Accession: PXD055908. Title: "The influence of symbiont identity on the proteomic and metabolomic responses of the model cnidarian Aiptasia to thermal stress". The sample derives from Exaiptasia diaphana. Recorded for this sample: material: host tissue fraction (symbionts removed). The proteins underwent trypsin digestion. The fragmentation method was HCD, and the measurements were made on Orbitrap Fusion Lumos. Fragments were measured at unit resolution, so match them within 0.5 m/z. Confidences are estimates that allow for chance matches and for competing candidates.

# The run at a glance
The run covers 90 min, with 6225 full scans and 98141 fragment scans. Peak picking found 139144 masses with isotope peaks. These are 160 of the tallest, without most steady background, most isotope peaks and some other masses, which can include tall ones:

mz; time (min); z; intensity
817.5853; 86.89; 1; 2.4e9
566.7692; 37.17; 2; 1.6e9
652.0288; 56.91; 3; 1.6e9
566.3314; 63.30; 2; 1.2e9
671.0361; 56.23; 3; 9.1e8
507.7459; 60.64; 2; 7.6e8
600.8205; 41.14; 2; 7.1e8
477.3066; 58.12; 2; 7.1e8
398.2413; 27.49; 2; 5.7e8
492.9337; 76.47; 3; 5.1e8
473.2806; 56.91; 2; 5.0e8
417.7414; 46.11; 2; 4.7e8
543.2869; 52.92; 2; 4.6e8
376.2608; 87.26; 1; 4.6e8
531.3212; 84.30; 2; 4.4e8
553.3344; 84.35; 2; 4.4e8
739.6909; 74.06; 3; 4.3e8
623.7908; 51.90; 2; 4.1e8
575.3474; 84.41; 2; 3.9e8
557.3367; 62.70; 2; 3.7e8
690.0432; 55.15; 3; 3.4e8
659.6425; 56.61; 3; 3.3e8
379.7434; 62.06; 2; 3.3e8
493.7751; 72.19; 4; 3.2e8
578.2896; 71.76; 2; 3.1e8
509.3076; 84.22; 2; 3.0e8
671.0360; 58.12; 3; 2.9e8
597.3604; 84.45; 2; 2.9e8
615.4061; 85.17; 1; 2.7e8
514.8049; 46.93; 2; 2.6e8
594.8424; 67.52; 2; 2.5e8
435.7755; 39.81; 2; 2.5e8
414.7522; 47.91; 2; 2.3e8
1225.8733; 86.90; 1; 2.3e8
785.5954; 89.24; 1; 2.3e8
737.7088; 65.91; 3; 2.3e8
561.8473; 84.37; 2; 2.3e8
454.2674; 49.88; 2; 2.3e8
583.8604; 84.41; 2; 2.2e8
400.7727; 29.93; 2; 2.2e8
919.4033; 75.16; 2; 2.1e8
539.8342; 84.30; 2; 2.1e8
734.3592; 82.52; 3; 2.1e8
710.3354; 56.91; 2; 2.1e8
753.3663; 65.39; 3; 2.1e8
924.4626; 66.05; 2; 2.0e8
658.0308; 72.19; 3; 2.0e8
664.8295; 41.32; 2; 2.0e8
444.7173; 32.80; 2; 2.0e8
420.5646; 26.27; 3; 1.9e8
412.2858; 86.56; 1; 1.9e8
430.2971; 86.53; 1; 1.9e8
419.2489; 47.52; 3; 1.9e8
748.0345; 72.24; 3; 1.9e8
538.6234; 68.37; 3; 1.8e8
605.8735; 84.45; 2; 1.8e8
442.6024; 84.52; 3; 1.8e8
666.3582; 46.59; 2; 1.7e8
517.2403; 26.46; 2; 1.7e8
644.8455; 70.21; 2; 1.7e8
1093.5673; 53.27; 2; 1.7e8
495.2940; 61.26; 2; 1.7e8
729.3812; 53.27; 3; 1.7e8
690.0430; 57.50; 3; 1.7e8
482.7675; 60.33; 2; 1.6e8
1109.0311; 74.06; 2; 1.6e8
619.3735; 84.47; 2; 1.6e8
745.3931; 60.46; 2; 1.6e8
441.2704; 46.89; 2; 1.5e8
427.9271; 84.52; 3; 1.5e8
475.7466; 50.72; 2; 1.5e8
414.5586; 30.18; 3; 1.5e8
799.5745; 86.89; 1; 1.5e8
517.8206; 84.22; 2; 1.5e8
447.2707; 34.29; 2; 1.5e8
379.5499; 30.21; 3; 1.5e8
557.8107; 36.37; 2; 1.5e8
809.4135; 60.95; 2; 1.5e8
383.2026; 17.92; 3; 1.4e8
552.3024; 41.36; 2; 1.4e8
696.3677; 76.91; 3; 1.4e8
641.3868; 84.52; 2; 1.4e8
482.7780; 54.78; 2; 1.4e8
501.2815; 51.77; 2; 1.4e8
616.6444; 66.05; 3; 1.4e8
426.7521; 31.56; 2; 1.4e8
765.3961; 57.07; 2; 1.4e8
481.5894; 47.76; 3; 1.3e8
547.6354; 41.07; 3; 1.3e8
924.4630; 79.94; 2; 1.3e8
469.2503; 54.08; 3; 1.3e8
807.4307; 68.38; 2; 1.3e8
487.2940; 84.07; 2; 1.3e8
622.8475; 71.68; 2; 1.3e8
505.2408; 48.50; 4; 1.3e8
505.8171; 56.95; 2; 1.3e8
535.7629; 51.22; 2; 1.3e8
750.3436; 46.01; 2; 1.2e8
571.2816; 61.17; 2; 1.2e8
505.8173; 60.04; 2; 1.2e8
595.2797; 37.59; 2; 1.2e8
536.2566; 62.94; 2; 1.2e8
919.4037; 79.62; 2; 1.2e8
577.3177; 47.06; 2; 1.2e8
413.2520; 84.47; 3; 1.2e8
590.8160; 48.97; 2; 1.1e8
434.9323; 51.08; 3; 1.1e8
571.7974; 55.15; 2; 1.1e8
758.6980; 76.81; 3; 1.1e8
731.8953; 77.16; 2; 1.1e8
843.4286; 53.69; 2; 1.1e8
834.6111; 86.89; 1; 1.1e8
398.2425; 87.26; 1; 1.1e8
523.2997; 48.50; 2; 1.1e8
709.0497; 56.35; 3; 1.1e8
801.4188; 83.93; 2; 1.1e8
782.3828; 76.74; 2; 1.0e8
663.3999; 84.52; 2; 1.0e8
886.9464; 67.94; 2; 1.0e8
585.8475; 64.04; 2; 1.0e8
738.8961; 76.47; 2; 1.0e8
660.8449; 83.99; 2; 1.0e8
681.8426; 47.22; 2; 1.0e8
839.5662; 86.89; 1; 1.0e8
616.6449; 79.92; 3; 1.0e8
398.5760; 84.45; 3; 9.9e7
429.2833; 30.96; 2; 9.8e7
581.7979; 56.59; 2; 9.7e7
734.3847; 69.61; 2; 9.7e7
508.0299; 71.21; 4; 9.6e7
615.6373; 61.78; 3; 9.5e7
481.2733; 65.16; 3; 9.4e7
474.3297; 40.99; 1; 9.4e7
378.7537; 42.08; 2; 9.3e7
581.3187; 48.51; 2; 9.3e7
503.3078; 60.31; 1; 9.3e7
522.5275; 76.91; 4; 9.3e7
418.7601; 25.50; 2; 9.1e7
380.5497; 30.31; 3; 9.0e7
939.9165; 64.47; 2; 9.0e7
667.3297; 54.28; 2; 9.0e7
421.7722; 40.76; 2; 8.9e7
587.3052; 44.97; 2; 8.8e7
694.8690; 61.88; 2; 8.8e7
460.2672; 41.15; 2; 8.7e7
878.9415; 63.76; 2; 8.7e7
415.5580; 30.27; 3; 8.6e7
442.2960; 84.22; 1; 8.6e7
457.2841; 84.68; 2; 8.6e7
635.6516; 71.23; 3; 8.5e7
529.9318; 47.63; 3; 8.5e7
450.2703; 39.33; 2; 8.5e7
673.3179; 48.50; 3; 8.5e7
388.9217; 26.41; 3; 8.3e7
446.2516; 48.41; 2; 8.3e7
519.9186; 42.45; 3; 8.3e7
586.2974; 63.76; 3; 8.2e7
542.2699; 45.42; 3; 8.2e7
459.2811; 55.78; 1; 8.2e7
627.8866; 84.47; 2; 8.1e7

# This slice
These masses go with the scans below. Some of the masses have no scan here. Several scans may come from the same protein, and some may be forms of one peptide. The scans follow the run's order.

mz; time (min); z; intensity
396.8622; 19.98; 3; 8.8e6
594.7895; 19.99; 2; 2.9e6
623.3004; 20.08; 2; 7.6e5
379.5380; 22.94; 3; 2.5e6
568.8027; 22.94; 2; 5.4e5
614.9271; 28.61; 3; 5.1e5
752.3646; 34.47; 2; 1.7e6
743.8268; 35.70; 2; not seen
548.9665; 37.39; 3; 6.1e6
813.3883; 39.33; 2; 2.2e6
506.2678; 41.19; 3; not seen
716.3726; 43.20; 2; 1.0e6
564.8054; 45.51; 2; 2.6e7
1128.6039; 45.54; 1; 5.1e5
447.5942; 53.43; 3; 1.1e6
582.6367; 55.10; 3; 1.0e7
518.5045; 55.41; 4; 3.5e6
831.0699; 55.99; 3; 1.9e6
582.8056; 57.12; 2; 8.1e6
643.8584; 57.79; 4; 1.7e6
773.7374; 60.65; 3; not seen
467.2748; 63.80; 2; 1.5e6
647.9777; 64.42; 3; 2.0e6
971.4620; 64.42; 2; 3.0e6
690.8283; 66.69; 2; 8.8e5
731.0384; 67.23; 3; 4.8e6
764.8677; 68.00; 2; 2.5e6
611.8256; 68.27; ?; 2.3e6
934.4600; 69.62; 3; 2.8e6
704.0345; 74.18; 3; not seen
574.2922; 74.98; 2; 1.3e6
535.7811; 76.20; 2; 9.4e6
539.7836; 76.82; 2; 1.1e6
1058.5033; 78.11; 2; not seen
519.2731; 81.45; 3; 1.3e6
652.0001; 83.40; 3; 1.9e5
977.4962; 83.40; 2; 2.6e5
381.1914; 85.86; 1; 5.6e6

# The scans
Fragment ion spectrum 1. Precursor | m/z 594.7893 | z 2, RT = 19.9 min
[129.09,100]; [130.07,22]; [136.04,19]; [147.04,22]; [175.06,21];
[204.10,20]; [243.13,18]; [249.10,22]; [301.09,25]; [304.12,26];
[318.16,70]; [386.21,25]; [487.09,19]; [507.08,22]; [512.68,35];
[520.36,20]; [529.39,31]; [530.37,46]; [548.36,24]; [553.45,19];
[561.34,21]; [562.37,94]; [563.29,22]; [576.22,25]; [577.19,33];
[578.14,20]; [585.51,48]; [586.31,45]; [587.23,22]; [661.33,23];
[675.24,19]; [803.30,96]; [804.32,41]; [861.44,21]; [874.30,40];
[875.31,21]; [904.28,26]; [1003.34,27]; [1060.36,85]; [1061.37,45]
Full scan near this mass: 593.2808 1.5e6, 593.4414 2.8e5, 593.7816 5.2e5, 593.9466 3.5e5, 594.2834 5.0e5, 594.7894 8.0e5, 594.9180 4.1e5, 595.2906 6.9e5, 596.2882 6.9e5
Peak annotations:
  175.06 y1 +R
  304.12 y2 +E
  803.30 y6
  874.30 y7 +A
  1003.34 y8 +E
  1060.36 y9 +G
  386.21 b4
  585.51 p-18^2+
  804.32 y6 13C
  875.31 y7 13C
  1061.37 y9 13C
Rank 1: KGEAPC[+57.0215]LEER (very strong, 99%)

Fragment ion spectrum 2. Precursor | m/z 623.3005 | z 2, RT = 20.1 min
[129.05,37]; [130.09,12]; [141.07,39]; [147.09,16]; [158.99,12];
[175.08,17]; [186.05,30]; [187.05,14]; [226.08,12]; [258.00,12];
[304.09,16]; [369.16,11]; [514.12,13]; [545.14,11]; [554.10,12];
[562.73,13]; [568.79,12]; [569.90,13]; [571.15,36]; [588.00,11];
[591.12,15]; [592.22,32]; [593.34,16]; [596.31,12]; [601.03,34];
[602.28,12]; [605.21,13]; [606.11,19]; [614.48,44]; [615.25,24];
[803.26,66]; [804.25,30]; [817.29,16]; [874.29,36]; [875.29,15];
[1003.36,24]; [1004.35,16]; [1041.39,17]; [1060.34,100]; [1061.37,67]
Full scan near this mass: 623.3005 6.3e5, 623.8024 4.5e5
Against scan 1, this peptide measures about 57.02 Da heavier. Shared peaks include that scan's y1, y2, y6, y7, y8 and y9.
Peak annotations:
  175.08 y1 +R
  304.09 y2 +E
  803.26 y6
  874.29 y7 +A
  1003.36 y8 +E
  1060.34 y9 +G
  186.05 b1 +[+57.0215]-K
  226.08 b2-17
  614.48 p-18^2+
  804.25 y6 13C
  875.29 y7 13C
  1004.35 y8 13C
  1061.37 y9 13C
Rank 1: [+57.0215]-KGEAPC[+57.0215]LEER (weak, 50%); else K[+57.0215]GEAPC[+57.0215]LEER (very weak, 20%); else KGE[+57.0215]APC[+57.0215]LEER (very weak, 15%)
Same sequence; the site is what is uncertain.

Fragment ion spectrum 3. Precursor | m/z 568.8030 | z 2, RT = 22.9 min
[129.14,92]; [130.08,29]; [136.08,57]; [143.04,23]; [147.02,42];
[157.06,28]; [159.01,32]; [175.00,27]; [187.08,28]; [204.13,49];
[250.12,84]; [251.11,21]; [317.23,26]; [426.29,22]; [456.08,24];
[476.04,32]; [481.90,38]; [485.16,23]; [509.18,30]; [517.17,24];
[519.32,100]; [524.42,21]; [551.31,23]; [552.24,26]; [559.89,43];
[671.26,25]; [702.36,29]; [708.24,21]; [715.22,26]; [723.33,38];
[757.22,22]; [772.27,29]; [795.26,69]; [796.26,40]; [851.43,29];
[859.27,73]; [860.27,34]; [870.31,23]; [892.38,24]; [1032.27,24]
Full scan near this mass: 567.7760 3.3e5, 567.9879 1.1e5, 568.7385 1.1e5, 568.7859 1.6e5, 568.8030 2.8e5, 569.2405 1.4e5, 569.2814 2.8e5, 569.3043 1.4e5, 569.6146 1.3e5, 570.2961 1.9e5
Peak annotations:
  147.02 y1 +K
  509.18 y4 +KYA
  723.33 y6 +VD
  851.43 y7 +Q
  426.29 y7^2+
  519.32 y9^2+ +GE
  157.06 b2 +VG
  485.16 a5
  129.14 a2 or y1-18
  559.89 p-18^2+
  136.08 immonium Y
Rank 1: VGEQVDKYAK (very strong, 99%)

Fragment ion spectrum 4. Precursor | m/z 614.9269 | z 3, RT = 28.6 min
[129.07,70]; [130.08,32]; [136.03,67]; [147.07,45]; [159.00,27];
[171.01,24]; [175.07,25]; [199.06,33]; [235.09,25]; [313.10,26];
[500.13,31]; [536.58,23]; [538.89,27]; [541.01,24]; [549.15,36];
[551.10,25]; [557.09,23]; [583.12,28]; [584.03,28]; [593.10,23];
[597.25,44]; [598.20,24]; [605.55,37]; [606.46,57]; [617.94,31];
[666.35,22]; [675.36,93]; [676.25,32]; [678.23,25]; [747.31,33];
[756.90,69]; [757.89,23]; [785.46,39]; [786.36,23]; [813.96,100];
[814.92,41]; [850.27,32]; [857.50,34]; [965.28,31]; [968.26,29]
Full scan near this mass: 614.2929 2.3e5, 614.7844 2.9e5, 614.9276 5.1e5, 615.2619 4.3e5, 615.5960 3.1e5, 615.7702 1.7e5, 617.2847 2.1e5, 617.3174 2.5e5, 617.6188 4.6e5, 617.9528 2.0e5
Peak annotations:
  147.07 y1 +K
  549.15 y5
  678.23 y6 +E
  850.27 y8 +GD
  965.28 y9 +D
  617.94 y11^2+ +RI
  675.36 y12^2+ +D
  756.90 y13^2+ +Y
  785.46 y14^2+ +G
  813.96 y15^2+ +G
  857.50 y16^2+ +S
  583.12 b11^2+
  129.07 y1-18
  666.35 y12-18^2+
  313.10 b4-18
  136.03 immonium Y
Rank 1: ESGGYDRIDGDEDESAK (very strong, 99%)

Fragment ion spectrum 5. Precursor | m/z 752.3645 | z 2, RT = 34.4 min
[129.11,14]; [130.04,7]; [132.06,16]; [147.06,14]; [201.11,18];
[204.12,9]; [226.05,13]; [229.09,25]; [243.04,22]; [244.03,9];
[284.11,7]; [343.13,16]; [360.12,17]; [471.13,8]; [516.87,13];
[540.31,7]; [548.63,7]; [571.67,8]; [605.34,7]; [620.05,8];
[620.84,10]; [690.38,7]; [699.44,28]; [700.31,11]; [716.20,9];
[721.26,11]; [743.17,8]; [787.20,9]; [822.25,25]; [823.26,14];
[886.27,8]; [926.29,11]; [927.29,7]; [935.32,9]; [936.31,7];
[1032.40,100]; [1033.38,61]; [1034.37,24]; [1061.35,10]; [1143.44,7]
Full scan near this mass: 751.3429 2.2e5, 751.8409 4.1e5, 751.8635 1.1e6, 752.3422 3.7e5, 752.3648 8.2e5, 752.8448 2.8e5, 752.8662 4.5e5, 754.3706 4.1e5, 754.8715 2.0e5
Peak annotations:
  147.06 y1 +K
  721.26 y6
  822.25 y7 +T
  935.32 y8 +I
  1032.40 y9 +P
  516.87 y9^2+
  229.09 b2 +VE
  343.13 b3 +N
  471.13 b4 +Q
  129.11 y1-18
  1143.44 y10-17
  571.67 y10-18^2+
  201.11 a2
  540.31 a5
  823.26 y7 13C
  936.31 y8 13C
  1033.38 y9 13C
Rank 1: VENQPITC[+57.0215]EDAVK as its M+1 isotope (very strong, 99%)

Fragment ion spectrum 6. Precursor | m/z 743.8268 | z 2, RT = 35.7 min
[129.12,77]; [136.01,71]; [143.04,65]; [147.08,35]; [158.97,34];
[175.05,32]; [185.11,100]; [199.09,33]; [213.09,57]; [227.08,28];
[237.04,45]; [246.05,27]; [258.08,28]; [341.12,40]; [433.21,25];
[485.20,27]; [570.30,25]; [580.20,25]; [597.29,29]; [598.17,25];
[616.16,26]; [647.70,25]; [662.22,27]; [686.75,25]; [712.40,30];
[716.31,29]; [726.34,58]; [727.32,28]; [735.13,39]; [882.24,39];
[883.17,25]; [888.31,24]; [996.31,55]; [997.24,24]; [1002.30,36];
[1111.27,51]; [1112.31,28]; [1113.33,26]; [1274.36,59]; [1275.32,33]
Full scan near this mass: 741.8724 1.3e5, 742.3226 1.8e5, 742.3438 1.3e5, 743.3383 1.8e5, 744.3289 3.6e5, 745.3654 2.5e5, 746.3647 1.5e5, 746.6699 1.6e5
Peak annotations:
  175.05 y1 +R
  433.21 y3 +EE
  882.24 y7
  996.31 y8 +N
  1111.27 y9 +D
  1274.36 y10 +Y
  213.09 b2 +IV
  185.11 a2
  662.22 y5 or b6
  735.13 p-18^2+
  136.01 immonium Y
  883.17 y7 13C
  997.24 y8 13C
  1112.31 y9 13C
  1275.32 y10 13C
Rank 1: IVYDNGYNDEER (very strong, 99%)

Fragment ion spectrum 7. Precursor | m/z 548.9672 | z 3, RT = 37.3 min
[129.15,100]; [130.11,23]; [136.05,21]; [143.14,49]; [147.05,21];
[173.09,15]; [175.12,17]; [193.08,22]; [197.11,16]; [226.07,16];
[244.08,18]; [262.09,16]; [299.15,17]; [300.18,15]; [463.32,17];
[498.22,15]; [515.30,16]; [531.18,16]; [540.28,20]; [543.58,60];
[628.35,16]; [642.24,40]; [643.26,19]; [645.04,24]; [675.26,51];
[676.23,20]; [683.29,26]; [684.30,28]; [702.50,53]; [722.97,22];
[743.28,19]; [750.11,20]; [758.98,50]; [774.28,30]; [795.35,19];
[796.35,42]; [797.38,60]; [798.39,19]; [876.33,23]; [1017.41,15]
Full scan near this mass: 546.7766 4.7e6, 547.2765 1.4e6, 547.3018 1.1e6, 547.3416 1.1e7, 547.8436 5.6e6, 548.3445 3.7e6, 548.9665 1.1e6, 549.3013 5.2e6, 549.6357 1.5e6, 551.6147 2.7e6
Peak annotations:
  147.05 y1 +K
  262.09 y2 +D
  675.26 y6
  774.28 y7 +V
  1017.41 y9 +DK
  645.04 y12^2+ +SAI
  702.50 y13^2+ +D
  758.98 y14^2+ +I
  515.30 b5
  628.35 b6 +I
  743.28 b7 +D
  129.15 y1-18
  244.08 y2-18
  498.22 b5-17
  683.29 b13-18^2+
  750.11 b14^2+ or y14-18^2+
  676.23 y6 13C
Rank 1: KIDSAIDKVGEQVDK (very strong, 99%)

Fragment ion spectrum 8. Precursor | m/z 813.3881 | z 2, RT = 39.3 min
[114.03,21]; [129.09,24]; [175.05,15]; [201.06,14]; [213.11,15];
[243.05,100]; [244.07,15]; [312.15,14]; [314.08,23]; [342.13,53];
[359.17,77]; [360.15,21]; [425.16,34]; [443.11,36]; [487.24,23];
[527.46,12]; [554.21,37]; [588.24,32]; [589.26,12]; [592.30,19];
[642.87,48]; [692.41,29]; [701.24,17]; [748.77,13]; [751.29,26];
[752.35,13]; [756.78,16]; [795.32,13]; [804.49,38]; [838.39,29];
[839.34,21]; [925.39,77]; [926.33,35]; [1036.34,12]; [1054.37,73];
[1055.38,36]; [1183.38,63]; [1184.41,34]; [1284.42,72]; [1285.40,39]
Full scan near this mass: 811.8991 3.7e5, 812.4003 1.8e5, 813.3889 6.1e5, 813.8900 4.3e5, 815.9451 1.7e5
Peak annotations:
  175.05 y1 +R
  359.17 y3 +PS
  487.24 y4 +K
  588.24 y5 +T
  751.29 y6 +Y
  838.39 y7 +S
  925.39 y8 +S
  1054.37 y9 +E
  1183.38 y10 +E
  592.30 y10^2+
  1284.42 y11 +T
  642.87 y11^2+
  692.41 y12^2+ +V
  756.78 y13^2+ +E
  114.03 b1 +[+42.0106]-A
  243.05 b2 +E
  342.13 b3 +V
  443.11 b4 +T
  701.24 b6 +EE
  1036.34 y9-18
  425.16 b4-18
  554.21 b5-18
  314.08 a3
  804.49 p-18^2+
  360.15 y3 13C
  589.26 y5 13C
  752.35 y6 13C
  926.33 y8 13C
  1055.38 y9 13C
  1184.41 y10 13C
  1285.40 y11 13C
Rank 1: [+42.0106]-AEVTEESSYTKPSR (very strong, 99%)

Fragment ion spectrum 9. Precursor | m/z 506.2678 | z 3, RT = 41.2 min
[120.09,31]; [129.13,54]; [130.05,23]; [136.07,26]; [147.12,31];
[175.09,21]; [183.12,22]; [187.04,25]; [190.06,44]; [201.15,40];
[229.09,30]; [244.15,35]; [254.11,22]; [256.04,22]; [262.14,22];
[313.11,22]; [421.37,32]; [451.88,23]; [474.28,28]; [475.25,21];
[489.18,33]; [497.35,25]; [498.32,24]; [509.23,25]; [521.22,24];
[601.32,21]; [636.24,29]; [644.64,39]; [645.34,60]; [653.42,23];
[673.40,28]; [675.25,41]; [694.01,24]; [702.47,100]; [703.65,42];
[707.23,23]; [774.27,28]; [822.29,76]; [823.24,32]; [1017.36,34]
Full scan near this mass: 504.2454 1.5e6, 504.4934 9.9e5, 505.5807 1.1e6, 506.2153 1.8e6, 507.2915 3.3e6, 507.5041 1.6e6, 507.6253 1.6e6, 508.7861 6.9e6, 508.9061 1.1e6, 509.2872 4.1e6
Relative to scan 7, the neutral mass is about 128.10 Da lighter. Shared peaks include that scan's y1, y2, y6, y7, y9, y12^2+ and y13^2+.
Peak annotations:
  147.12 y1 +K
  262.14 y2 +D
  489.18 y4 +QV
  675.25 y6 +GE
  774.27 y7 +V
  451.88 y8^2+ +K
  1017.36 y9 +D
  509.23 y9^2+
  601.32 y11^2+ +AI
  644.64 y12^2+ +S
  702.47 y13^2+ +D
  229.09 b2 +ID
  129.13 y1-18
  201.15 a2
Rank 1: IDSAIDKVGEQVDK (very strong, 99%)

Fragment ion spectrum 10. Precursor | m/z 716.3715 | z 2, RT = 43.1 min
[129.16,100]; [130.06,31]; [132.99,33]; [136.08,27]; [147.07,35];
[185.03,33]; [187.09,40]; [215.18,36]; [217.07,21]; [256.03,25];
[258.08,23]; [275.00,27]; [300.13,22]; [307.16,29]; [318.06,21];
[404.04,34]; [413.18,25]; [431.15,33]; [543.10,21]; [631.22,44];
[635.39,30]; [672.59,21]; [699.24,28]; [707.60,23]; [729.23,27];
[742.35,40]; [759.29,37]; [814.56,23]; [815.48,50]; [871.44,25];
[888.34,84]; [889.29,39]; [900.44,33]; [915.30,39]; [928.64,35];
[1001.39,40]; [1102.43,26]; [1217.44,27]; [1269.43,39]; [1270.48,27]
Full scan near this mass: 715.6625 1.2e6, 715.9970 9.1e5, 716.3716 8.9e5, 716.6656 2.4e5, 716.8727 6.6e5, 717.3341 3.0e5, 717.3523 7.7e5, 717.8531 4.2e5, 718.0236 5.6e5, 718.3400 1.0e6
Peak annotations:
  147.07 y1 +K
  631.22 y6
  759.29 y7 +Q
  888.34 y8 +E
  1001.39 y9 +L
  1102.43 y10 +T
  1217.44 y11 +D
  215.18 b2 +LT
  431.15 b4 +DT
  307.16 y6-18^2+
  413.18 b4-18
  187.09 a2
  707.60 p-18^2+
  889.29 y8 13C
Rank 1: LTDTLEQGAEQVK (very strong, 98%)

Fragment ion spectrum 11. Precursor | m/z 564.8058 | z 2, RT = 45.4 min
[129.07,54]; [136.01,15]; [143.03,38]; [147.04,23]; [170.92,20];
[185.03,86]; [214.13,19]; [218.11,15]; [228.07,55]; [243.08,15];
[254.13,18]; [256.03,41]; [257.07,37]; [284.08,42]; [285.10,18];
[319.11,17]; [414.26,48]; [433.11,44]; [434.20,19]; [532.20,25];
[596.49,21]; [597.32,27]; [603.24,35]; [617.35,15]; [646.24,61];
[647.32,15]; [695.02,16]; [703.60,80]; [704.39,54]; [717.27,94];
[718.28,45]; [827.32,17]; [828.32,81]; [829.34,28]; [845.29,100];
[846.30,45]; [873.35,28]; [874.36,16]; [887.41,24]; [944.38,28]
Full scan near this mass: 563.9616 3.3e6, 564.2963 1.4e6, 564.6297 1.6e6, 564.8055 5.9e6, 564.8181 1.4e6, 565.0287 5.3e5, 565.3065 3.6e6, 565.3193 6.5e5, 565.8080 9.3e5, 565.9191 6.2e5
Peak annotations:
  147.04 y1 +K
  218.11 y2 +A
  319.11 y3 +T
  433.11 y4 +N
  532.20 y5 +V
  603.24 y6 +A
  717.27 y7 +N
  845.29 y8 +Q
  944.38 y9 +V
  185.03 b2 +[+42.0106]-AA
  284.08 b3 +V
  597.32 b6 +QNA
  129.07 y1-18
  827.32 y8-18
  256.03 a3
  718.28 y7 13C
  846.30 y8 13C
Rank 1: [+42.0106]-AAVQNAVNTAK (very strong, 99%)

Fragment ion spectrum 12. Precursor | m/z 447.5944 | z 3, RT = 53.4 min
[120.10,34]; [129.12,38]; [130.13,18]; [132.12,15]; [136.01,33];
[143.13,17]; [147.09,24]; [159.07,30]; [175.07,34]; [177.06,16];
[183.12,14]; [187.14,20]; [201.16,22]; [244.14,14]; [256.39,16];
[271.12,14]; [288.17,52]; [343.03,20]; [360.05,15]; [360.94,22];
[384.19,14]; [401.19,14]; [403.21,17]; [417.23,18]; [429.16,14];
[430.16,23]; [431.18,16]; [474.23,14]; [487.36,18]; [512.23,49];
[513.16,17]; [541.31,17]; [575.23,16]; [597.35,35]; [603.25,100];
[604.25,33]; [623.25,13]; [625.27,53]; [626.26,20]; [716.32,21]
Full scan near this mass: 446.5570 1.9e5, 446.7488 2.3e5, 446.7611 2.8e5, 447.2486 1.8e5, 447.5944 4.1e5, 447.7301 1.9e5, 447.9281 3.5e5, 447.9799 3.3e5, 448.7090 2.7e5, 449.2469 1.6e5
Peak annotations:
  175.07 y1 +R
  288.17 y2 +L
  417.23 y3 +E
  603.25 y5 +GE
  716.32 y6 +L
  271.12 b2 +NR
  136.01 b2^2+
  384.19 b3 +L
  512.23 b4 +Q
  625.27 b5 +L
  513.16 b4 13C
  604.25 y5 13C
  626.26 b5 13C
Rank 1: NRLQLLGEELR (very strong, 99%)

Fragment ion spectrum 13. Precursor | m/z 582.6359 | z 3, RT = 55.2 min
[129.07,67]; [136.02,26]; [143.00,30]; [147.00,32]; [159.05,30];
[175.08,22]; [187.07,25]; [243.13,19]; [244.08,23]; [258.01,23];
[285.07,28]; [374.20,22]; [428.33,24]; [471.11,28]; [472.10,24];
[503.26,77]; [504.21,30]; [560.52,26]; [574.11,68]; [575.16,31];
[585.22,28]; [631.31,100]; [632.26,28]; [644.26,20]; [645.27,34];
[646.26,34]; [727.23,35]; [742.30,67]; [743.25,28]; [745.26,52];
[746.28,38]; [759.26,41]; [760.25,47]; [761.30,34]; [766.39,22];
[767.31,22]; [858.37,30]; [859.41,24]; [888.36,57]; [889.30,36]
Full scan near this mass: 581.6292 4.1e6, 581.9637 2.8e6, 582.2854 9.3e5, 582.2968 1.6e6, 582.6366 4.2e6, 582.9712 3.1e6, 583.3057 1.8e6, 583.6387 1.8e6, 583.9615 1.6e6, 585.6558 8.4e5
Against scan 10, the neutral mass is about 314.16 Da heavier. Recurring here: that scan's y1, y6, y7 and y8. Moved by the same mass: that scan's b4 to 745.26 (b7 here).
Peak annotations:
  147.00 y1 +K
  374.20 y3 +QV
  503.26 y4 +E
  574.11 y5 +A
  631.31 y6 +G
  759.26 y7 +Q
  888.36 y8 +E
  187.07 b2 +AD
  644.26 b6
  745.26 b7 +T
  858.37 b8 +L
  129.07 y1-18
  727.23 b7-18
  159.05 a2
  504.21 y4 13C
  575.16 y5 13C
  632.26 y6 13C
  889.30 y8 13C
Rank 1: ADKLTDTLEQGAEQVK (very strong, 99%)

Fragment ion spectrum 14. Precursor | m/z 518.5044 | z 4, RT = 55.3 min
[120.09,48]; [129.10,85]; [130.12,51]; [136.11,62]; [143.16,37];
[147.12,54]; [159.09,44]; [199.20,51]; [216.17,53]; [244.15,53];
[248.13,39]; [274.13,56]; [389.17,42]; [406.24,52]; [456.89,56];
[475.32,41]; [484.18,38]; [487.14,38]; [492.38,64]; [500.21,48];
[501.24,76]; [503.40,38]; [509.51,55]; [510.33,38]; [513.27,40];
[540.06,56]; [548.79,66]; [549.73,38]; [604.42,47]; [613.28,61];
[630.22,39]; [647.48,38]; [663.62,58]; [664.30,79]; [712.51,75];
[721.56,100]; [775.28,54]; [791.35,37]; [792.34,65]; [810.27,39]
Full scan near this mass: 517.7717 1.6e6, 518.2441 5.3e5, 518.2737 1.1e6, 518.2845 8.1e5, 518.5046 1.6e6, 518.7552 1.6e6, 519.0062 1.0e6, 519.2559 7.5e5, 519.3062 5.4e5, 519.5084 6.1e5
Peak annotations:
  147.12 y1 +K
  248.13 y2 +T
  475.32 y4 +NL
  775.28 y6 +YH
  492.38 y8^2+ +AH
  548.79 y9^2+ +I
  613.28 y10^2+ +E
  664.30 y11^2+ +T
  721.56 y12^2+ +D
  274.13 b2 +LC[+57.0215]
  389.17 b3 +D
  630.22 b5 +QL
  129.10 y1-18
  136.11 immonium Y
Rank 1: LC[+57.0215]DQLDTEIAHYHNLTK (very strong, 99%)

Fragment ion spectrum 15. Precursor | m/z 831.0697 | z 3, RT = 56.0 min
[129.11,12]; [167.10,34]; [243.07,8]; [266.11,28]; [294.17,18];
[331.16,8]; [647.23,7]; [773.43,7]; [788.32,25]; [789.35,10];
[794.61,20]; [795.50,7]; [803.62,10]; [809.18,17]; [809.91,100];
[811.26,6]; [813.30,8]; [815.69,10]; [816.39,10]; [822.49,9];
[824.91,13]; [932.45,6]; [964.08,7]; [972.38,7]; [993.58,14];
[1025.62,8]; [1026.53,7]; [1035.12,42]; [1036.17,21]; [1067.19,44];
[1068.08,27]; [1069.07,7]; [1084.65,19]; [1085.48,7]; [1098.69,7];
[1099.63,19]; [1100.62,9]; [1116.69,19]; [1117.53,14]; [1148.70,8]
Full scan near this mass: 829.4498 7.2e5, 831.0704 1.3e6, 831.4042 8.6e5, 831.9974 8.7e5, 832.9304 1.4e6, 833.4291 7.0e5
Peak annotations: none
Rank 1: unknown

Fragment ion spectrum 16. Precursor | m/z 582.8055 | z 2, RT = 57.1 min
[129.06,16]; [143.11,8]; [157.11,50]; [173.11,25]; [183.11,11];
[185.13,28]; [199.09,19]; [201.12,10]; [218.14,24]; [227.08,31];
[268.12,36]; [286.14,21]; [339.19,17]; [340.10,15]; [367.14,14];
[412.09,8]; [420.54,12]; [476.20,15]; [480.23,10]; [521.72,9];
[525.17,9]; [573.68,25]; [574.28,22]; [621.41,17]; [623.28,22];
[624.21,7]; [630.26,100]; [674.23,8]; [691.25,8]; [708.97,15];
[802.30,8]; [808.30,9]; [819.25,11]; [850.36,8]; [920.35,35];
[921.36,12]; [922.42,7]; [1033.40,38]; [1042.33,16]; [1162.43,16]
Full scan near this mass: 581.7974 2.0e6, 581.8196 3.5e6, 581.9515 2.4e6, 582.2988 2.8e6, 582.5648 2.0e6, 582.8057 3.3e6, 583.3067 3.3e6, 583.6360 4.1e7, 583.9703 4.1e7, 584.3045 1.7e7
Peak annotations:
  476.20 y4
  623.28 y5 +F
  850.36 y7 +NL
  157.11 y1-18
  412.09 b4-17
  525.17 b5-17
  573.68 p-18^2+
  624.21 y5 13C
Rank 1: QGENLFSITR (strong, 90%)

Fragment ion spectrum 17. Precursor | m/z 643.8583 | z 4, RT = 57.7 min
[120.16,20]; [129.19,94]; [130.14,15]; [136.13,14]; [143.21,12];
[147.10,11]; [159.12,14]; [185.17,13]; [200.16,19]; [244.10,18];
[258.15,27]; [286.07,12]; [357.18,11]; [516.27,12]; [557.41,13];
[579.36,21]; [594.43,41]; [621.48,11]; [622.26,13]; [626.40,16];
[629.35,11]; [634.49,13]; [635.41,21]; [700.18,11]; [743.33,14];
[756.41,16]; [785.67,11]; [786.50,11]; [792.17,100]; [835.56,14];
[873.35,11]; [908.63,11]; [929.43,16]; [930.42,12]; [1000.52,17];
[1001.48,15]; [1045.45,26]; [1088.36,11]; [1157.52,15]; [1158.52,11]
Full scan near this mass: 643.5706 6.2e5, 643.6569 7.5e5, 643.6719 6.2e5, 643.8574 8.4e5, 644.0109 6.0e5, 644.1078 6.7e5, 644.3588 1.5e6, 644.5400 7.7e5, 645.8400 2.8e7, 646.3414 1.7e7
Peak annotations:
  147.10 y1 +K
  516.27 y5
  629.35 y6 +I
  700.18 y13^2+
  792.17 y15^2+ +AL
  835.56 y16^2+ +S
  557.41 y16^3+
  200.16 b2 +AK
  908.63 b17^2+
  129.19 y1-18
  258.15 y2-17
  357.18 y3-17
  634.49 y12-18^2+
  756.41 b7 or y14^2+
  1157.52 y11 or b11-17
  120.16 immonium F
Rank 1: AKPSENEFSALLKPTSDKIAAVQK (strong, 90%)

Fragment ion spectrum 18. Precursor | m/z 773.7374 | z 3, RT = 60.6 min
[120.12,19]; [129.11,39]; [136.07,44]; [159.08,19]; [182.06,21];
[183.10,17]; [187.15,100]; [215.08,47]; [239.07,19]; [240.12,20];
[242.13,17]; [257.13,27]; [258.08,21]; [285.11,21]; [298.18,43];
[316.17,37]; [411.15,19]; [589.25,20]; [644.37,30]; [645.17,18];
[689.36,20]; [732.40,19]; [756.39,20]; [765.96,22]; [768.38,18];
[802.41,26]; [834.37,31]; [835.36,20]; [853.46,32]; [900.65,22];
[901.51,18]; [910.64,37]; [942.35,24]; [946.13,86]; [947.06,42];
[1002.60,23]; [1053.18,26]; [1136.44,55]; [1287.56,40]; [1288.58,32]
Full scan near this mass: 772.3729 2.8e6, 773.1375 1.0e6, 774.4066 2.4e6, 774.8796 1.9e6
Peak annotations:
  834.37 y7
  1287.56 y11
  644.37 y11^2+
  910.64 y16^2+
  946.13 y17^2+ +A
  1002.60 y18^2+ +I
  1053.18 y19^2+ +T
  215.08 b2 +DV
  316.17 b3 +T
  129.11 y1-18
  257.13 y2-18
  298.18 b3-18
  411.15 b4-18
  187.15 a2
  120.12 immonium F
  835.36 y7 13C
  1288.58 y11 13C
Rank 1: DVTIADC[+57.0215]GSLPVEKPFSVEKK (strong, 90%)

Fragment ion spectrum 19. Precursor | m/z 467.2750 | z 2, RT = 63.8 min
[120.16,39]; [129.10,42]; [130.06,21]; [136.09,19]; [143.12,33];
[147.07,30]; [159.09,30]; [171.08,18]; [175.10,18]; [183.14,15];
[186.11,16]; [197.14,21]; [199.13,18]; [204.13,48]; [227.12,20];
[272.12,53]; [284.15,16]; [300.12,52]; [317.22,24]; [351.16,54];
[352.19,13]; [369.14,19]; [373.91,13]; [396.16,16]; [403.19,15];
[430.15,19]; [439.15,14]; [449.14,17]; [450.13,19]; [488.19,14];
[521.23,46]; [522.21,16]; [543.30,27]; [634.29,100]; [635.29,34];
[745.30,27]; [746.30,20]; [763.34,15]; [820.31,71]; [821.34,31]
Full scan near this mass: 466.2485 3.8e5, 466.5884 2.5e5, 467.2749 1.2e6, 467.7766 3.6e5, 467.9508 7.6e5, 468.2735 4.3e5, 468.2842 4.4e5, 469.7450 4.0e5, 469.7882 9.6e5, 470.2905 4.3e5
Peak annotations:
  147.07 y1 +K
  204.13 y2 +G
  351.16 y3 +F
  521.23 y5 +GL
  634.29 y6 +I
  763.34 y7 +E
  171.08 b1 +[+57.0215]-I
  300.12 b2 +E
  129.10 y1-18
  186.11 y2-18
  143.12 a1
  272.12 a2
  120.16 immonium F
  352.19 y3 13C
  522.21 y5 13C
  635.29 y6 13C
Rank 1: [+57.0215]-IEIGLFGK (moderate, 70%); else another sequence or form (very weak, 30%)

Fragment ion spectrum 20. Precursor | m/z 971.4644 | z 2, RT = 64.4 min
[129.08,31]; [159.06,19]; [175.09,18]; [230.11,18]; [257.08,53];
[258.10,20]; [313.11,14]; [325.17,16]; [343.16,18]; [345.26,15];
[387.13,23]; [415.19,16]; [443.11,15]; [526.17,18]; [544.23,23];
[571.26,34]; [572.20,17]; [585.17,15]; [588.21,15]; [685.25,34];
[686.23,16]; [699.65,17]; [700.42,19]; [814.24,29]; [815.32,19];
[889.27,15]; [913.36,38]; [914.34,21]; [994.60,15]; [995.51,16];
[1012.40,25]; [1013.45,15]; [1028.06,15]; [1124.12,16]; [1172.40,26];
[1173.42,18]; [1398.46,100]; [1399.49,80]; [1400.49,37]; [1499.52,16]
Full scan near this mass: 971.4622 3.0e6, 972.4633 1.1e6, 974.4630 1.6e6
Peak annotations:
  175.09 y1 +R
  345.26 y3 +AV
  571.26 y5 +PE
  685.25 y6 +N
  814.24 y7 +E
  913.36 y8 +V
  1012.40 y9 +V
  1172.40 y10 +C[+57.0215]
  1398.46 y12 +PE
  699.65 y12^2+
  1499.52 y13 +T
  129.08 b2 +AG
  257.08 b3 +Q
  443.11 b4 +W
  544.23 b5 +T
  995.51 y9-17
  526.17 b5-18
  415.19 a4
  159.06 immonium W
  572.20 y5 13C
  686.23 y6 13C
  815.32 y7 13C
  914.34 y8 13C
  1013.45 y9 13C
  1173.42 y10 13C
  1399.49 y12 13C
Rank 1: AGQWTPEC[+57.0215]VVENPEAVR (very strong, 99%)

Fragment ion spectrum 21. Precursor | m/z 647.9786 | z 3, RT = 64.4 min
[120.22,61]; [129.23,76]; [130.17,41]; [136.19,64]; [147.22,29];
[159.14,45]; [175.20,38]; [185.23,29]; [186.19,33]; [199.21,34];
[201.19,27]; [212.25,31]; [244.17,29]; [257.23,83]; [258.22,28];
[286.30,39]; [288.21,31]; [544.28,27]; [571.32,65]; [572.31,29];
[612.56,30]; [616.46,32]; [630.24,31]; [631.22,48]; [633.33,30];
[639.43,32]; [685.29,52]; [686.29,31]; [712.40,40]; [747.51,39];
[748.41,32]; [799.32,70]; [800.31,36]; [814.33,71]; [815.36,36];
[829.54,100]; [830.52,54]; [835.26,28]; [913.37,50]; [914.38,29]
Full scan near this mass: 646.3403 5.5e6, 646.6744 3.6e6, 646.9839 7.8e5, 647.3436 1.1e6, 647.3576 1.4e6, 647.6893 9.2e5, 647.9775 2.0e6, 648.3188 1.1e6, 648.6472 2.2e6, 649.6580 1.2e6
The same neutral mass as scan 20, in a different charge state and at about the same time. The peaks in common include that scan's b3, b5, y1, y5, y6, y7 and y8.
Peak annotations:
  175.20 y1 +R
  571.32 y5
  286.30 y5^2+
  685.29 y6 +N
  814.33 y7 +E
  913.37 y8 +V
  257.23 b3 +AGQ
  544.28 b5 +WT
  799.32 b14^2+
  835.26 b15^2+ +A
  129.23 b2 or b3^2+
  159.14 immonium W
  572.31 y5 13C
  815.36 y7 13C
  914.38 y8 13C
Rank 1: AGQWTPEC[+57.0215]VVENPEAVR (very strong, 99%)

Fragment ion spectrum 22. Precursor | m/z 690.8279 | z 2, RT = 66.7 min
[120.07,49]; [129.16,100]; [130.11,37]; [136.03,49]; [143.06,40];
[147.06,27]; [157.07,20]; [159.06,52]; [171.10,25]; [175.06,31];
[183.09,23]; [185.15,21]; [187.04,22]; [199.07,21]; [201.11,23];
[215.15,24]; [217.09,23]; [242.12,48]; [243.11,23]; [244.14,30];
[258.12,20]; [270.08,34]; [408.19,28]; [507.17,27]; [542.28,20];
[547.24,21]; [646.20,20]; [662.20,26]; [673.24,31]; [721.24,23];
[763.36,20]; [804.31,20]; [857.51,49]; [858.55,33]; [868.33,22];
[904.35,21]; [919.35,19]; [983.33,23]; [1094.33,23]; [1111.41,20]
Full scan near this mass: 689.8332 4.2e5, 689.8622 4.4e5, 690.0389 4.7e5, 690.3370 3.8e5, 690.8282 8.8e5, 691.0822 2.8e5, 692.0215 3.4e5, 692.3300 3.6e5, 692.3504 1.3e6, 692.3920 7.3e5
Peak annotations:
  147.06 y1 +K
  408.19 y3 +M[+15.9949]N
  507.17 y4 +V
  721.24 y6 +DV
  868.33 y7 +F
  983.33 y8 +D
  1111.41 y9 +Q
  171.10 b2 +[+42.0106]-AG
  270.08 b3 +V
  129.16 y1-18
  547.24 y9-18^2+
  143.06 a2
  242.12 a3
  120.07 immonium F
Rank 1: [+42.0106]-AGVQDFDVVM[+15.9949]NK (very strong, 99%)

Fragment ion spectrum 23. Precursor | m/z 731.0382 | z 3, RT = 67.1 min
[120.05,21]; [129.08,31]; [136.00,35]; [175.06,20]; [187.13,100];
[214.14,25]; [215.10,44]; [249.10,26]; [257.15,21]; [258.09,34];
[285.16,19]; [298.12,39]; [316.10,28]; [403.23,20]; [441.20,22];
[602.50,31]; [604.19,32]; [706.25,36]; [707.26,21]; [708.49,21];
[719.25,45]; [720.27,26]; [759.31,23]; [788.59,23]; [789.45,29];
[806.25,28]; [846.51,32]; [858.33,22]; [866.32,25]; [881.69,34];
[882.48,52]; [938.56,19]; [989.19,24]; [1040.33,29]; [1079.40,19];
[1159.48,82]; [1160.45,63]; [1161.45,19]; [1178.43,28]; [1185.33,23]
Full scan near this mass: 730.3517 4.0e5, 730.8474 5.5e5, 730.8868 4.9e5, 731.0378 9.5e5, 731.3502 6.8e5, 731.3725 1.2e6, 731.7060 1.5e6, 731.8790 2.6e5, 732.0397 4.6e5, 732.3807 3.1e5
Compared with scan 18, the neutral mass is about 128.10 Da lighter. Shared peaks include that scan's b2 and b3. Moved by the same mass, divided by the ion's charge: scan 18's y7 to 706.25 (y6 here), y11 to 1159.48 (y10 here), y16^2+ to 846.51 (y15^2+ here), y17^2+ to 881.69 (y16^2+ here), y18^2+ to 938.56 (y17^2+ here).
Peak annotations:
  706.25 y6
  1159.48 y10
  788.59 y14^2+
  846.51 y15^2+ +D
  881.69 y16^2+ +A
  938.56 y17^2+ +I
  989.19 y18^2+ +T
  215.10 b2 +DV
  316.10 b3 +T
  129.08 y1-18
  298.12 b3-18
  187.13 a2
  120.05 immonium F
  707.26 y6 13C
  1160.45 y10 13C
Rank 1: DVTIADC[+57.0215]GSLPVEKPFSVEK (strong, 90%)

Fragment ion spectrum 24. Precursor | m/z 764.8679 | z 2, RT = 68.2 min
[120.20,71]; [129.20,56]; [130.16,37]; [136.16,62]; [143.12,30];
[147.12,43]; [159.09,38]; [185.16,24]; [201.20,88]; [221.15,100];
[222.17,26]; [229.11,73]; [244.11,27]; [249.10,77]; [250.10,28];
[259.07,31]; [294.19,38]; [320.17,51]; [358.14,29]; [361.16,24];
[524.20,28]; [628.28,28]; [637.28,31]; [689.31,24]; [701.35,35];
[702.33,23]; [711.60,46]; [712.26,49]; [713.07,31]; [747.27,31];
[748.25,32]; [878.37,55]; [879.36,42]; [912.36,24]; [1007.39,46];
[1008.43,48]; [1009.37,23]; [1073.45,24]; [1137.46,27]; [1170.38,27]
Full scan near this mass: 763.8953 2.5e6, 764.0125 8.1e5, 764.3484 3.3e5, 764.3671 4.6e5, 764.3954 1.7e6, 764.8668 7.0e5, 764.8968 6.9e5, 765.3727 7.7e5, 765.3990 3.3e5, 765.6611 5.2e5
Peak annotations:
  147.12 y1 +K
  294.19 y2 +F
  524.20 y4 +DD
  637.28 y5 +I
  878.37 y7 +IQ
  1007.39 y8 +E
  1170.38 y9 +Y
  229.11 b2 +VE
  358.14 b3 +E
  201.20 a2
  120.20 immonium F
  136.16 immonium Y
Rank 1: VEEYEIQIDDFK as its M+1 isotope (very strong, 99%)

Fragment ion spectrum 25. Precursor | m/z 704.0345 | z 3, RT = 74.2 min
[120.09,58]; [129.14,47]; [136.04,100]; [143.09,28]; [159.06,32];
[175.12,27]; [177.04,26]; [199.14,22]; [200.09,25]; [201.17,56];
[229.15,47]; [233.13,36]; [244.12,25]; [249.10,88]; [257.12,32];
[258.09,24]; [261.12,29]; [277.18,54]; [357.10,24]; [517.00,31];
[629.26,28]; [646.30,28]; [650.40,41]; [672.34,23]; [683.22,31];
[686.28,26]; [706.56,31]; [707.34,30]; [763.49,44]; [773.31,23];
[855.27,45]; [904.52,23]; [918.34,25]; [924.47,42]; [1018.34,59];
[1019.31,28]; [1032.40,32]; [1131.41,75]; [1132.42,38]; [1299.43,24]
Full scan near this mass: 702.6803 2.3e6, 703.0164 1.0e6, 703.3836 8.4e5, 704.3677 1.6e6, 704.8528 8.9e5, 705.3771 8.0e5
Peak annotations:
  175.12 y1 +R
  1299.43 y12
  650.40 y12^2+
  763.49 y14^2+ +II
  229.15 b2 +LD
  357.10 b4 +AG
  904.52 b18^2+
  201.17 a2
  120.09 immonium F
  136.04 immonium Y
Rank 1: LDAGEVIIGDGGFTYGLEKR (strong, 90%)

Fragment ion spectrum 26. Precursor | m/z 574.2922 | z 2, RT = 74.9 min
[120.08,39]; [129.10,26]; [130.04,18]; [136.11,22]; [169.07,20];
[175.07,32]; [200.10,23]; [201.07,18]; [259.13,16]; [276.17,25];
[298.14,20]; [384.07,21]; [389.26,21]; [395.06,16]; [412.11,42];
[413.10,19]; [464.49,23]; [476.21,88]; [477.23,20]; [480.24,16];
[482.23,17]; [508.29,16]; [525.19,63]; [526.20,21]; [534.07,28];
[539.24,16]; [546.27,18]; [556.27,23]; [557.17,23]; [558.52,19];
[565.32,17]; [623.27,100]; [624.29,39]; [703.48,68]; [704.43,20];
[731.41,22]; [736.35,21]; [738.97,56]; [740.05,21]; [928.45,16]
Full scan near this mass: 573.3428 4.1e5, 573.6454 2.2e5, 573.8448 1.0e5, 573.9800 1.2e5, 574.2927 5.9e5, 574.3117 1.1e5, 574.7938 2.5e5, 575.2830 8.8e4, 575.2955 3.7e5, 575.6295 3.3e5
Peak annotations:
  175.07 y1 +R
  276.17 y2 +T
  389.26 y3 +I
  476.21 y4 +S
  623.27 y5 +F
  736.35 y6 +L
  169.07 b2 +[-17.0265]-QG
  298.14 b3 +E
  412.11 b4 +N
  525.19 b5 +L
  259.13 y2-17
  395.06 b4-17
  384.07 a4
  565.32 p-18^2+
  120.08 immonium F
  477.23 y4 13C
  526.20 b5 13C
  624.29 y5 13C
Rank 1: [-17.0265]-QGENLFSITR (very strong, 99%)

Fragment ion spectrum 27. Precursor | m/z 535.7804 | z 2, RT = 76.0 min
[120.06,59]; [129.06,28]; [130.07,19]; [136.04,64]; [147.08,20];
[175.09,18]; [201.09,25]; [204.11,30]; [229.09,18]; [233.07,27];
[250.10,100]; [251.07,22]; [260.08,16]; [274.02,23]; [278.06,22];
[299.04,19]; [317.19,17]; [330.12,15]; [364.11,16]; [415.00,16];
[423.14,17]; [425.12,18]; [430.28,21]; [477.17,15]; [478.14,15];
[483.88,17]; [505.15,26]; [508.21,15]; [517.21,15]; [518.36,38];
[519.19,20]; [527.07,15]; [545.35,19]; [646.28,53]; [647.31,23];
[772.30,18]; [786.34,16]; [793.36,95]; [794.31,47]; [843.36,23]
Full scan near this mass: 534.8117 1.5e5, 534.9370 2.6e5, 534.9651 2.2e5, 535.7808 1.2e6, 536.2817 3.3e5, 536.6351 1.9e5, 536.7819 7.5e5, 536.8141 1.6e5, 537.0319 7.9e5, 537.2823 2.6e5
Peak annotations:
  147.08 y1 +K
  204.11 y2 +G
  317.19 y3 +L
  430.28 y4 +L
  545.35 y5 +D
  646.28 y6 +T
  793.36 y7 +F
  278.06 b2 +NY
  425.12 b3 +F
  129.06 y1-18
  260.08 b2-18
  508.21 b4-18
  250.10 a2
  120.06 immonium F
  136.04 immonium Y
  647.31 y6 13C
  794.31 y7 13C
Rank 1: NYFTDLLGK (very strong, 99%)

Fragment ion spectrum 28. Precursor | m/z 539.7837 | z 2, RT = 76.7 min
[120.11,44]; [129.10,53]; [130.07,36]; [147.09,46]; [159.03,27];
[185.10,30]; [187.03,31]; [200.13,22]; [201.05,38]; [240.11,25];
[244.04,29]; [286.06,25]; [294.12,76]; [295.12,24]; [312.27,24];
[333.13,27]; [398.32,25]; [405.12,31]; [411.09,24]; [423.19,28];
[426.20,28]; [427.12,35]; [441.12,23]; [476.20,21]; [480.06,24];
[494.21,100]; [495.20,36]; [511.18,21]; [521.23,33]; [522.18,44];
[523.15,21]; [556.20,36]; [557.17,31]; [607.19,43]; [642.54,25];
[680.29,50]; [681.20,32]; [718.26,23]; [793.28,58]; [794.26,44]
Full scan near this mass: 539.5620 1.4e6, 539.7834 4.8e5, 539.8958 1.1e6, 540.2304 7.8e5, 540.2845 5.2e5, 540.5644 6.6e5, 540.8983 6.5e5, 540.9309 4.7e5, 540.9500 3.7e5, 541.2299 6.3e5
Peak annotations:
  147.09 y1 +K
  333.13 y2 +W
  480.06 y3 +F
  680.29 y5 +EA
  793.28 y6 +L
  187.03 b2 +AD
  286.06 b3 +V
  129.10 y1-18
  120.11 immonium F
Rank 1: ADVLEAFWK (strong, 95%)

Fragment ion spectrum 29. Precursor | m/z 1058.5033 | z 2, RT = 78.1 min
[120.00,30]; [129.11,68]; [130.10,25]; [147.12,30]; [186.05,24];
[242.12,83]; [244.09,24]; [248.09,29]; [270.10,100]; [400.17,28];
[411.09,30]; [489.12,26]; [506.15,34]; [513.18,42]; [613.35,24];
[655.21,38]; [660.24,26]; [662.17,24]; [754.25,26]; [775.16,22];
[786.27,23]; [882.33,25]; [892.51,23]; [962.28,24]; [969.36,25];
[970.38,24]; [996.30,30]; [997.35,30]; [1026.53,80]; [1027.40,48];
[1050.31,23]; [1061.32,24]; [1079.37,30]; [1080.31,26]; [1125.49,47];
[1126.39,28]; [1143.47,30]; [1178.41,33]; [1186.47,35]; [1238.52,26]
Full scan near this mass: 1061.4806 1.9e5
Against scan 22, the neutral mass is about 735.35 Da heavier. The peaks in common include that scan's b3 and y1. Shifted by that mass: scan 22's y3 to 1143.47 (y9 here).
Peak annotations:
  147.12 y1 +K
  248.09 y2 +T
  411.09 y3 +Y
  655.21 y5 +ED
  754.25 y6 +V
  882.33 y7 +K
  996.30 y8 +N
  1143.47 y9 +M[+15.9949]
  270.10 b3 +[+42.0106]-AGV
  513.18 b5 +QD
  660.24 b6 +F
  775.16 b7 +D
  129.11 y1-18
  242.12 a3
  120.00 immonium F
Rank 1: [+42.0106]-AGVQDFDVVM[+15.9949]NKVEDYTK (very strong, 99%)

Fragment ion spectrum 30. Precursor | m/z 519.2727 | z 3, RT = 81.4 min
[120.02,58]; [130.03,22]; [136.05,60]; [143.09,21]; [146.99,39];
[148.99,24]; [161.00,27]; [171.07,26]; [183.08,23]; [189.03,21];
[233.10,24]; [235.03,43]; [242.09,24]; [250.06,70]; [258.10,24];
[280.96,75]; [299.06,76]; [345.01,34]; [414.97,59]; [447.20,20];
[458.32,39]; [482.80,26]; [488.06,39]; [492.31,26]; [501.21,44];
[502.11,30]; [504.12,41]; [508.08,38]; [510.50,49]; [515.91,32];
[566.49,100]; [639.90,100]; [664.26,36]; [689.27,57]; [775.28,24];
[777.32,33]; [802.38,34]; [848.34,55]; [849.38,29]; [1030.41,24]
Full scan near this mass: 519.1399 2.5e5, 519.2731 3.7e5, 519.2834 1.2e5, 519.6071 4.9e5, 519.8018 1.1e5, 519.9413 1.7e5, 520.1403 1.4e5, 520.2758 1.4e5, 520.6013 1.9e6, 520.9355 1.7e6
Compared with scan 27, the neutral mass is about 485.25 Da heavier. Shared peaks include that scan's y1. Moved by the same mass: that scan's y2 to 689.27 (y6 here), y3 to 802.38 (y7 here), y5 to 1030.41 (y9 here).
Peak annotations:
  146.99 y1 +K
  504.12 y4 +VEE
  689.27 y6 +GK
  345.01 y6^2+
  802.38 y7 +L
  458.32 y8^2+ +L
  1030.41 y9 +D
  515.91 y9^2+
  566.49 y10^2+ +T
  639.90 y11^2+ +F
  130.03 y1-17
  258.10 y2-18
  508.08 b4-18
  250.06 a2
  120.02 immonium F
  136.05 immonium Y
Rank 1: NYFTDLLGKVEEK (very strong, 99%)

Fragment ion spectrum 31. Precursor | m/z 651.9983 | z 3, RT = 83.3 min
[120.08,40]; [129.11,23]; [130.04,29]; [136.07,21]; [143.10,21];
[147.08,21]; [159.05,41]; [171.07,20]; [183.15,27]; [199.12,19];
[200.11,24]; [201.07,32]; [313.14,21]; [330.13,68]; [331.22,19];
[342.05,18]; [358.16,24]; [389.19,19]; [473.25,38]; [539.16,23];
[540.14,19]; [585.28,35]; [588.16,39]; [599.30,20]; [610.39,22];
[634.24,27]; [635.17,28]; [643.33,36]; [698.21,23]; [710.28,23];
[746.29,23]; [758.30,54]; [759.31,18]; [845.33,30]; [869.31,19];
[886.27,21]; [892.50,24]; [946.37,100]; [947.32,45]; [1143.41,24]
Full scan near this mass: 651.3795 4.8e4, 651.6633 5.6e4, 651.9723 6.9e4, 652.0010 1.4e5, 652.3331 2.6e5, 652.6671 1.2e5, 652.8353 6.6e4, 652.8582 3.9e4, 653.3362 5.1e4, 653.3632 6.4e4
Peak annotations:
  147.08 y1 +K
  389.19 y3 +LE
  710.28 y6 +TYG
  1143.41 y11
  585.28 b6
  698.21 b7 +I
  129.11 y1-18
  130.04 y1-17
  201.07 a2
  120.08 immonium F
  136.07 immonium Y
Rank 1: LDAGEVIIGDGGFTYGLEK (strong, 90%)

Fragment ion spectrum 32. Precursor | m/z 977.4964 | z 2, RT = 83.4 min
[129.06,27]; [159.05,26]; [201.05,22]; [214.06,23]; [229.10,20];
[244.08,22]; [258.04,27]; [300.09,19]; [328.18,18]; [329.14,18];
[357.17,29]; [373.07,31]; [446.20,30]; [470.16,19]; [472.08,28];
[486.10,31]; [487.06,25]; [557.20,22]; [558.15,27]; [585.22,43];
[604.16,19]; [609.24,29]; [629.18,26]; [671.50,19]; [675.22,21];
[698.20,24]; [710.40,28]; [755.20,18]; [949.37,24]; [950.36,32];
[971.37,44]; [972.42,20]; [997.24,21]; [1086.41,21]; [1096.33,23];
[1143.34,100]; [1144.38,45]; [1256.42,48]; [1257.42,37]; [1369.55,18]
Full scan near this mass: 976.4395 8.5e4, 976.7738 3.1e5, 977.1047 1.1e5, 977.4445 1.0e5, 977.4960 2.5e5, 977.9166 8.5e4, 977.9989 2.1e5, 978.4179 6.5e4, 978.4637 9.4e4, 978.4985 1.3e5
Same neutral mass as scan 31, in a different charge state and at about the same time. Recurring here: scan 31's b6, b7, y6 and y11.
Peak annotations:
  446.20 y4
  609.24 y5 +Y
  710.40 y6 +T
  971.37 y9 +GGF
  1086.41 y10 +D
  1143.34 y11 +G
  1256.42 y12 +I
  629.18 y12^2+
  1369.55 y13 +I
  229.10 b2 +LD
  300.09 b3 +A
  357.17 b4 +G
  486.10 b5 +E
  585.22 b6 +V
  698.20 b7 +I
  129.06 y1-18
  258.04 y2-18
  201.05 a2
  557.20 a6
  972.42 y9 13C
  1144.38 y11 13C
  1257.42 y12 13C
Rank 1: LDAGEVIIGDGGFTYGLEK (very strong, 99%)

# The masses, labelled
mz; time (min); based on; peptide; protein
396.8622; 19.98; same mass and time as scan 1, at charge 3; KGEAPC[+57.0215]LEER; Sodium/calcium exchanger membrane region domain-containing protein (A0A913XSM6)
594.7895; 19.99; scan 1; KGEAPC[+57.0215]LEER; Sodium/calcium exchanger membrane region domain-containing protein (A0A913XSM6)
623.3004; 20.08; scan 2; [+57.0215]-KGEAPC[+57.0215]LEER (site uncertain); Sodium/calcium exchanger membrane region domain-containing protein (A0A913XSM6)
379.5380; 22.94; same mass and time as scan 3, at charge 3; VGEQVDKYAK; Receptor expression-enhancing protein (A0A913Y7M2)
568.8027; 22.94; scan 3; VGEQVDKYAK; Receptor expression-enhancing protein (A0A913Y7M2)
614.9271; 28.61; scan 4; ESGGYDRIDGDEDESAK; Sodium/calcium exchanger membrane region domain-containing protein (A0A913XSM6)
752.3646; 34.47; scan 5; VENQPITC[+57.0215]EDAVK as its M+1 isotope; ShKT domain-containing protein (A0A913YF62)
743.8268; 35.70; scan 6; IVYDNGYNDEER; Uncharacterized protein (A0A913WSE2)
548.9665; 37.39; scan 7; KIDSAIDKVGEQVDK; Receptor expression-enhancing protein (A0A913Y7M2)
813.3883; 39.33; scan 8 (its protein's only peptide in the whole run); [+42.0106]-AEVTEESSYTKPSR; PRKC apoptosis WT1 regulator protein (A0A913XDH6) (rests on one peptide)
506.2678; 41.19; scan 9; IDSAIDKVGEQVDK; Receptor expression-enhancing protein (A0A913Y7M2)
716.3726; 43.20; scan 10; LTDTLEQGAEQVK; Tropomyosin (A0A913XRC7)
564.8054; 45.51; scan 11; [+42.0106]-AAVQNAVNTAK; Receptor expression-enhancing protein (A0A913Y7M2)
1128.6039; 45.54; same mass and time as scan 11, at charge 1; [+42.0106]-AAVQNAVNTAK; Receptor expression-enhancing protein (A0A913Y7M2)
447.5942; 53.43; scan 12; NRLQLLGEELR; Tropomyosin (A0A913XRC7)
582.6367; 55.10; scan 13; ADKLTDTLEQGAEQVK; Tropomyosin (A0A913XRC7)
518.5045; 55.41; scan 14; LC[+57.0215]DQLDTEIAHYHNLTK; Tropomyosin (A0A913XRC7)
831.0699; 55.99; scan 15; no label; -
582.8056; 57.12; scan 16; QGENLFSITR; ShKT domain-containing protein (A0A913YF62)
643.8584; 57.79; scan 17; AKPSENEFSALLKPTSDKIAAVQK; CAP N-terminal domain-containing protein (A0A913WY12)
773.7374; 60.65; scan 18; DVTIADC[+57.0215]GSLPVEKPFSVEKK; Peptidyl-prolyl cis-trans isomerase (A0A913XIF2)
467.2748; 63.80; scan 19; [+57.0215]-IEIGLFGK (uncertain); Peptidyl-prolyl cis-trans isomerase (A0A913XIF2), if the peptide is right
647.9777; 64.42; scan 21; AGQWTPEC[+57.0215]VVENPEAVR; Hcy-binding domain-containing protein (A0A913XCP6)
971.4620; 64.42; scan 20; AGQWTPEC[+57.0215]VVENPEAVR; Hcy-binding domain-containing protein (A0A913XCP6)
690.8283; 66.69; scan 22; [+42.0106]-AGVQDFDVVM[+15.9949]NK; CAP N-terminal domain-containing protein (A0A913WY12)
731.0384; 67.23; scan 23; DVTIADC[+57.0215]GSLPVEKPFSVEK; Peptidyl-prolyl cis-trans isomerase (A0A913XIF2)
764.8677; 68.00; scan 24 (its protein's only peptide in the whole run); VEEYEIQIDDFK as its M+1 isotope; PRKC apoptosis WT1 regulator protein (A0A913XDH6) (rests on one peptide)
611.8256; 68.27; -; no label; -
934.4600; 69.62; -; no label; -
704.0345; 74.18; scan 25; LDAGEVIIGDGGFTYGLEKR; Hcy-binding domain-containing protein (A0A913XCP6)
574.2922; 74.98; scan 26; [-17.0265]-QGENLFSITR; ShKT domain-containing protein (A0A913YF62)
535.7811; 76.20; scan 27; NYFTDLLGK; Receptor expression-enhancing protein (A0A913Y7M2)
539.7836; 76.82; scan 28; ADVLEAFWK; Uncharacterized protein (A0A913WSE2)
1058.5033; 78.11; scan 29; [+42.0106]-AGVQDFDVVM[+15.9949]NKVEDYTK; CAP N-terminal domain-containing protein (A0A913WY12)
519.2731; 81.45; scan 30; NYFTDLLGKVEEK; Receptor expression-enhancing protein (A0A913Y7M2)
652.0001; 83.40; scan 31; LDAGEVIIGDGGFTYGLEK; Hcy-binding domain-containing protein (A0A913XCP6)
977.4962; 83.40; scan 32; LDAGEVIIGDGGFTYGLEK; Hcy-binding domain-containing protein (A0A913XCP6)
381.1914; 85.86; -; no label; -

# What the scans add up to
- Scans 1, 2 and 4: 2 peptides of Sodium/calcium exchanger membrane region domain-containing protein (A0A913XSM6). These scans cover residues 48-57 and 285-301 of its 535 residues.
- Scans 3, 7, 9, 11, 27 and 30: 6 peptides of Receptor expression-enhancing protein (A0A913Y7M2). These scans cover residues 2-12, 23-35 and 157-174 of its 195 residues.
- Scans 5, 16 and 26: 2 peptides of ShKT domain-containing protein (A0A913YF62). These scans cover residues 148-170 of its 250 residues.
- Scans 6 and 28: 2 peptides of Uncharacterized protein (A0A913WSE2). These scans cover residues 62-73 and 135-143 of its 363 residues.
- Scans 8 and 24: 2 peptides of PRKC apoptosis WT1 regulator protein (A0A913XDH6). These scans cover residues 2-15 and 203-214 of its 253 residues.
- Scans 10, 12, 13 and 14: 4 peptides of Tropomyosin (A0A913XRC7). These scans cover residues 50-60, 150-165 and 212-228 of its 246 residues.
- Scans 17, 22 and 29: 3 peptides of CAP N-terminal domain-containing protein (A0A913WY12). These scans cover residues 2-19 and 53-76 of its 163 residues.
- Scans 18 and 23: 2 peptides of Peptidyl-prolyl cis-trans isomerase (A0A913XIF2). These scans cover residues 179-199 of its 202 residues. Scan 19 may belong here too.
- Scans 20, 21, 25, 31 and 32: 3 peptides of Hcy-binding domain-containing protein (A0A913XCP6). These scans cover residues 43-62 and 67-83 of its 405 residues.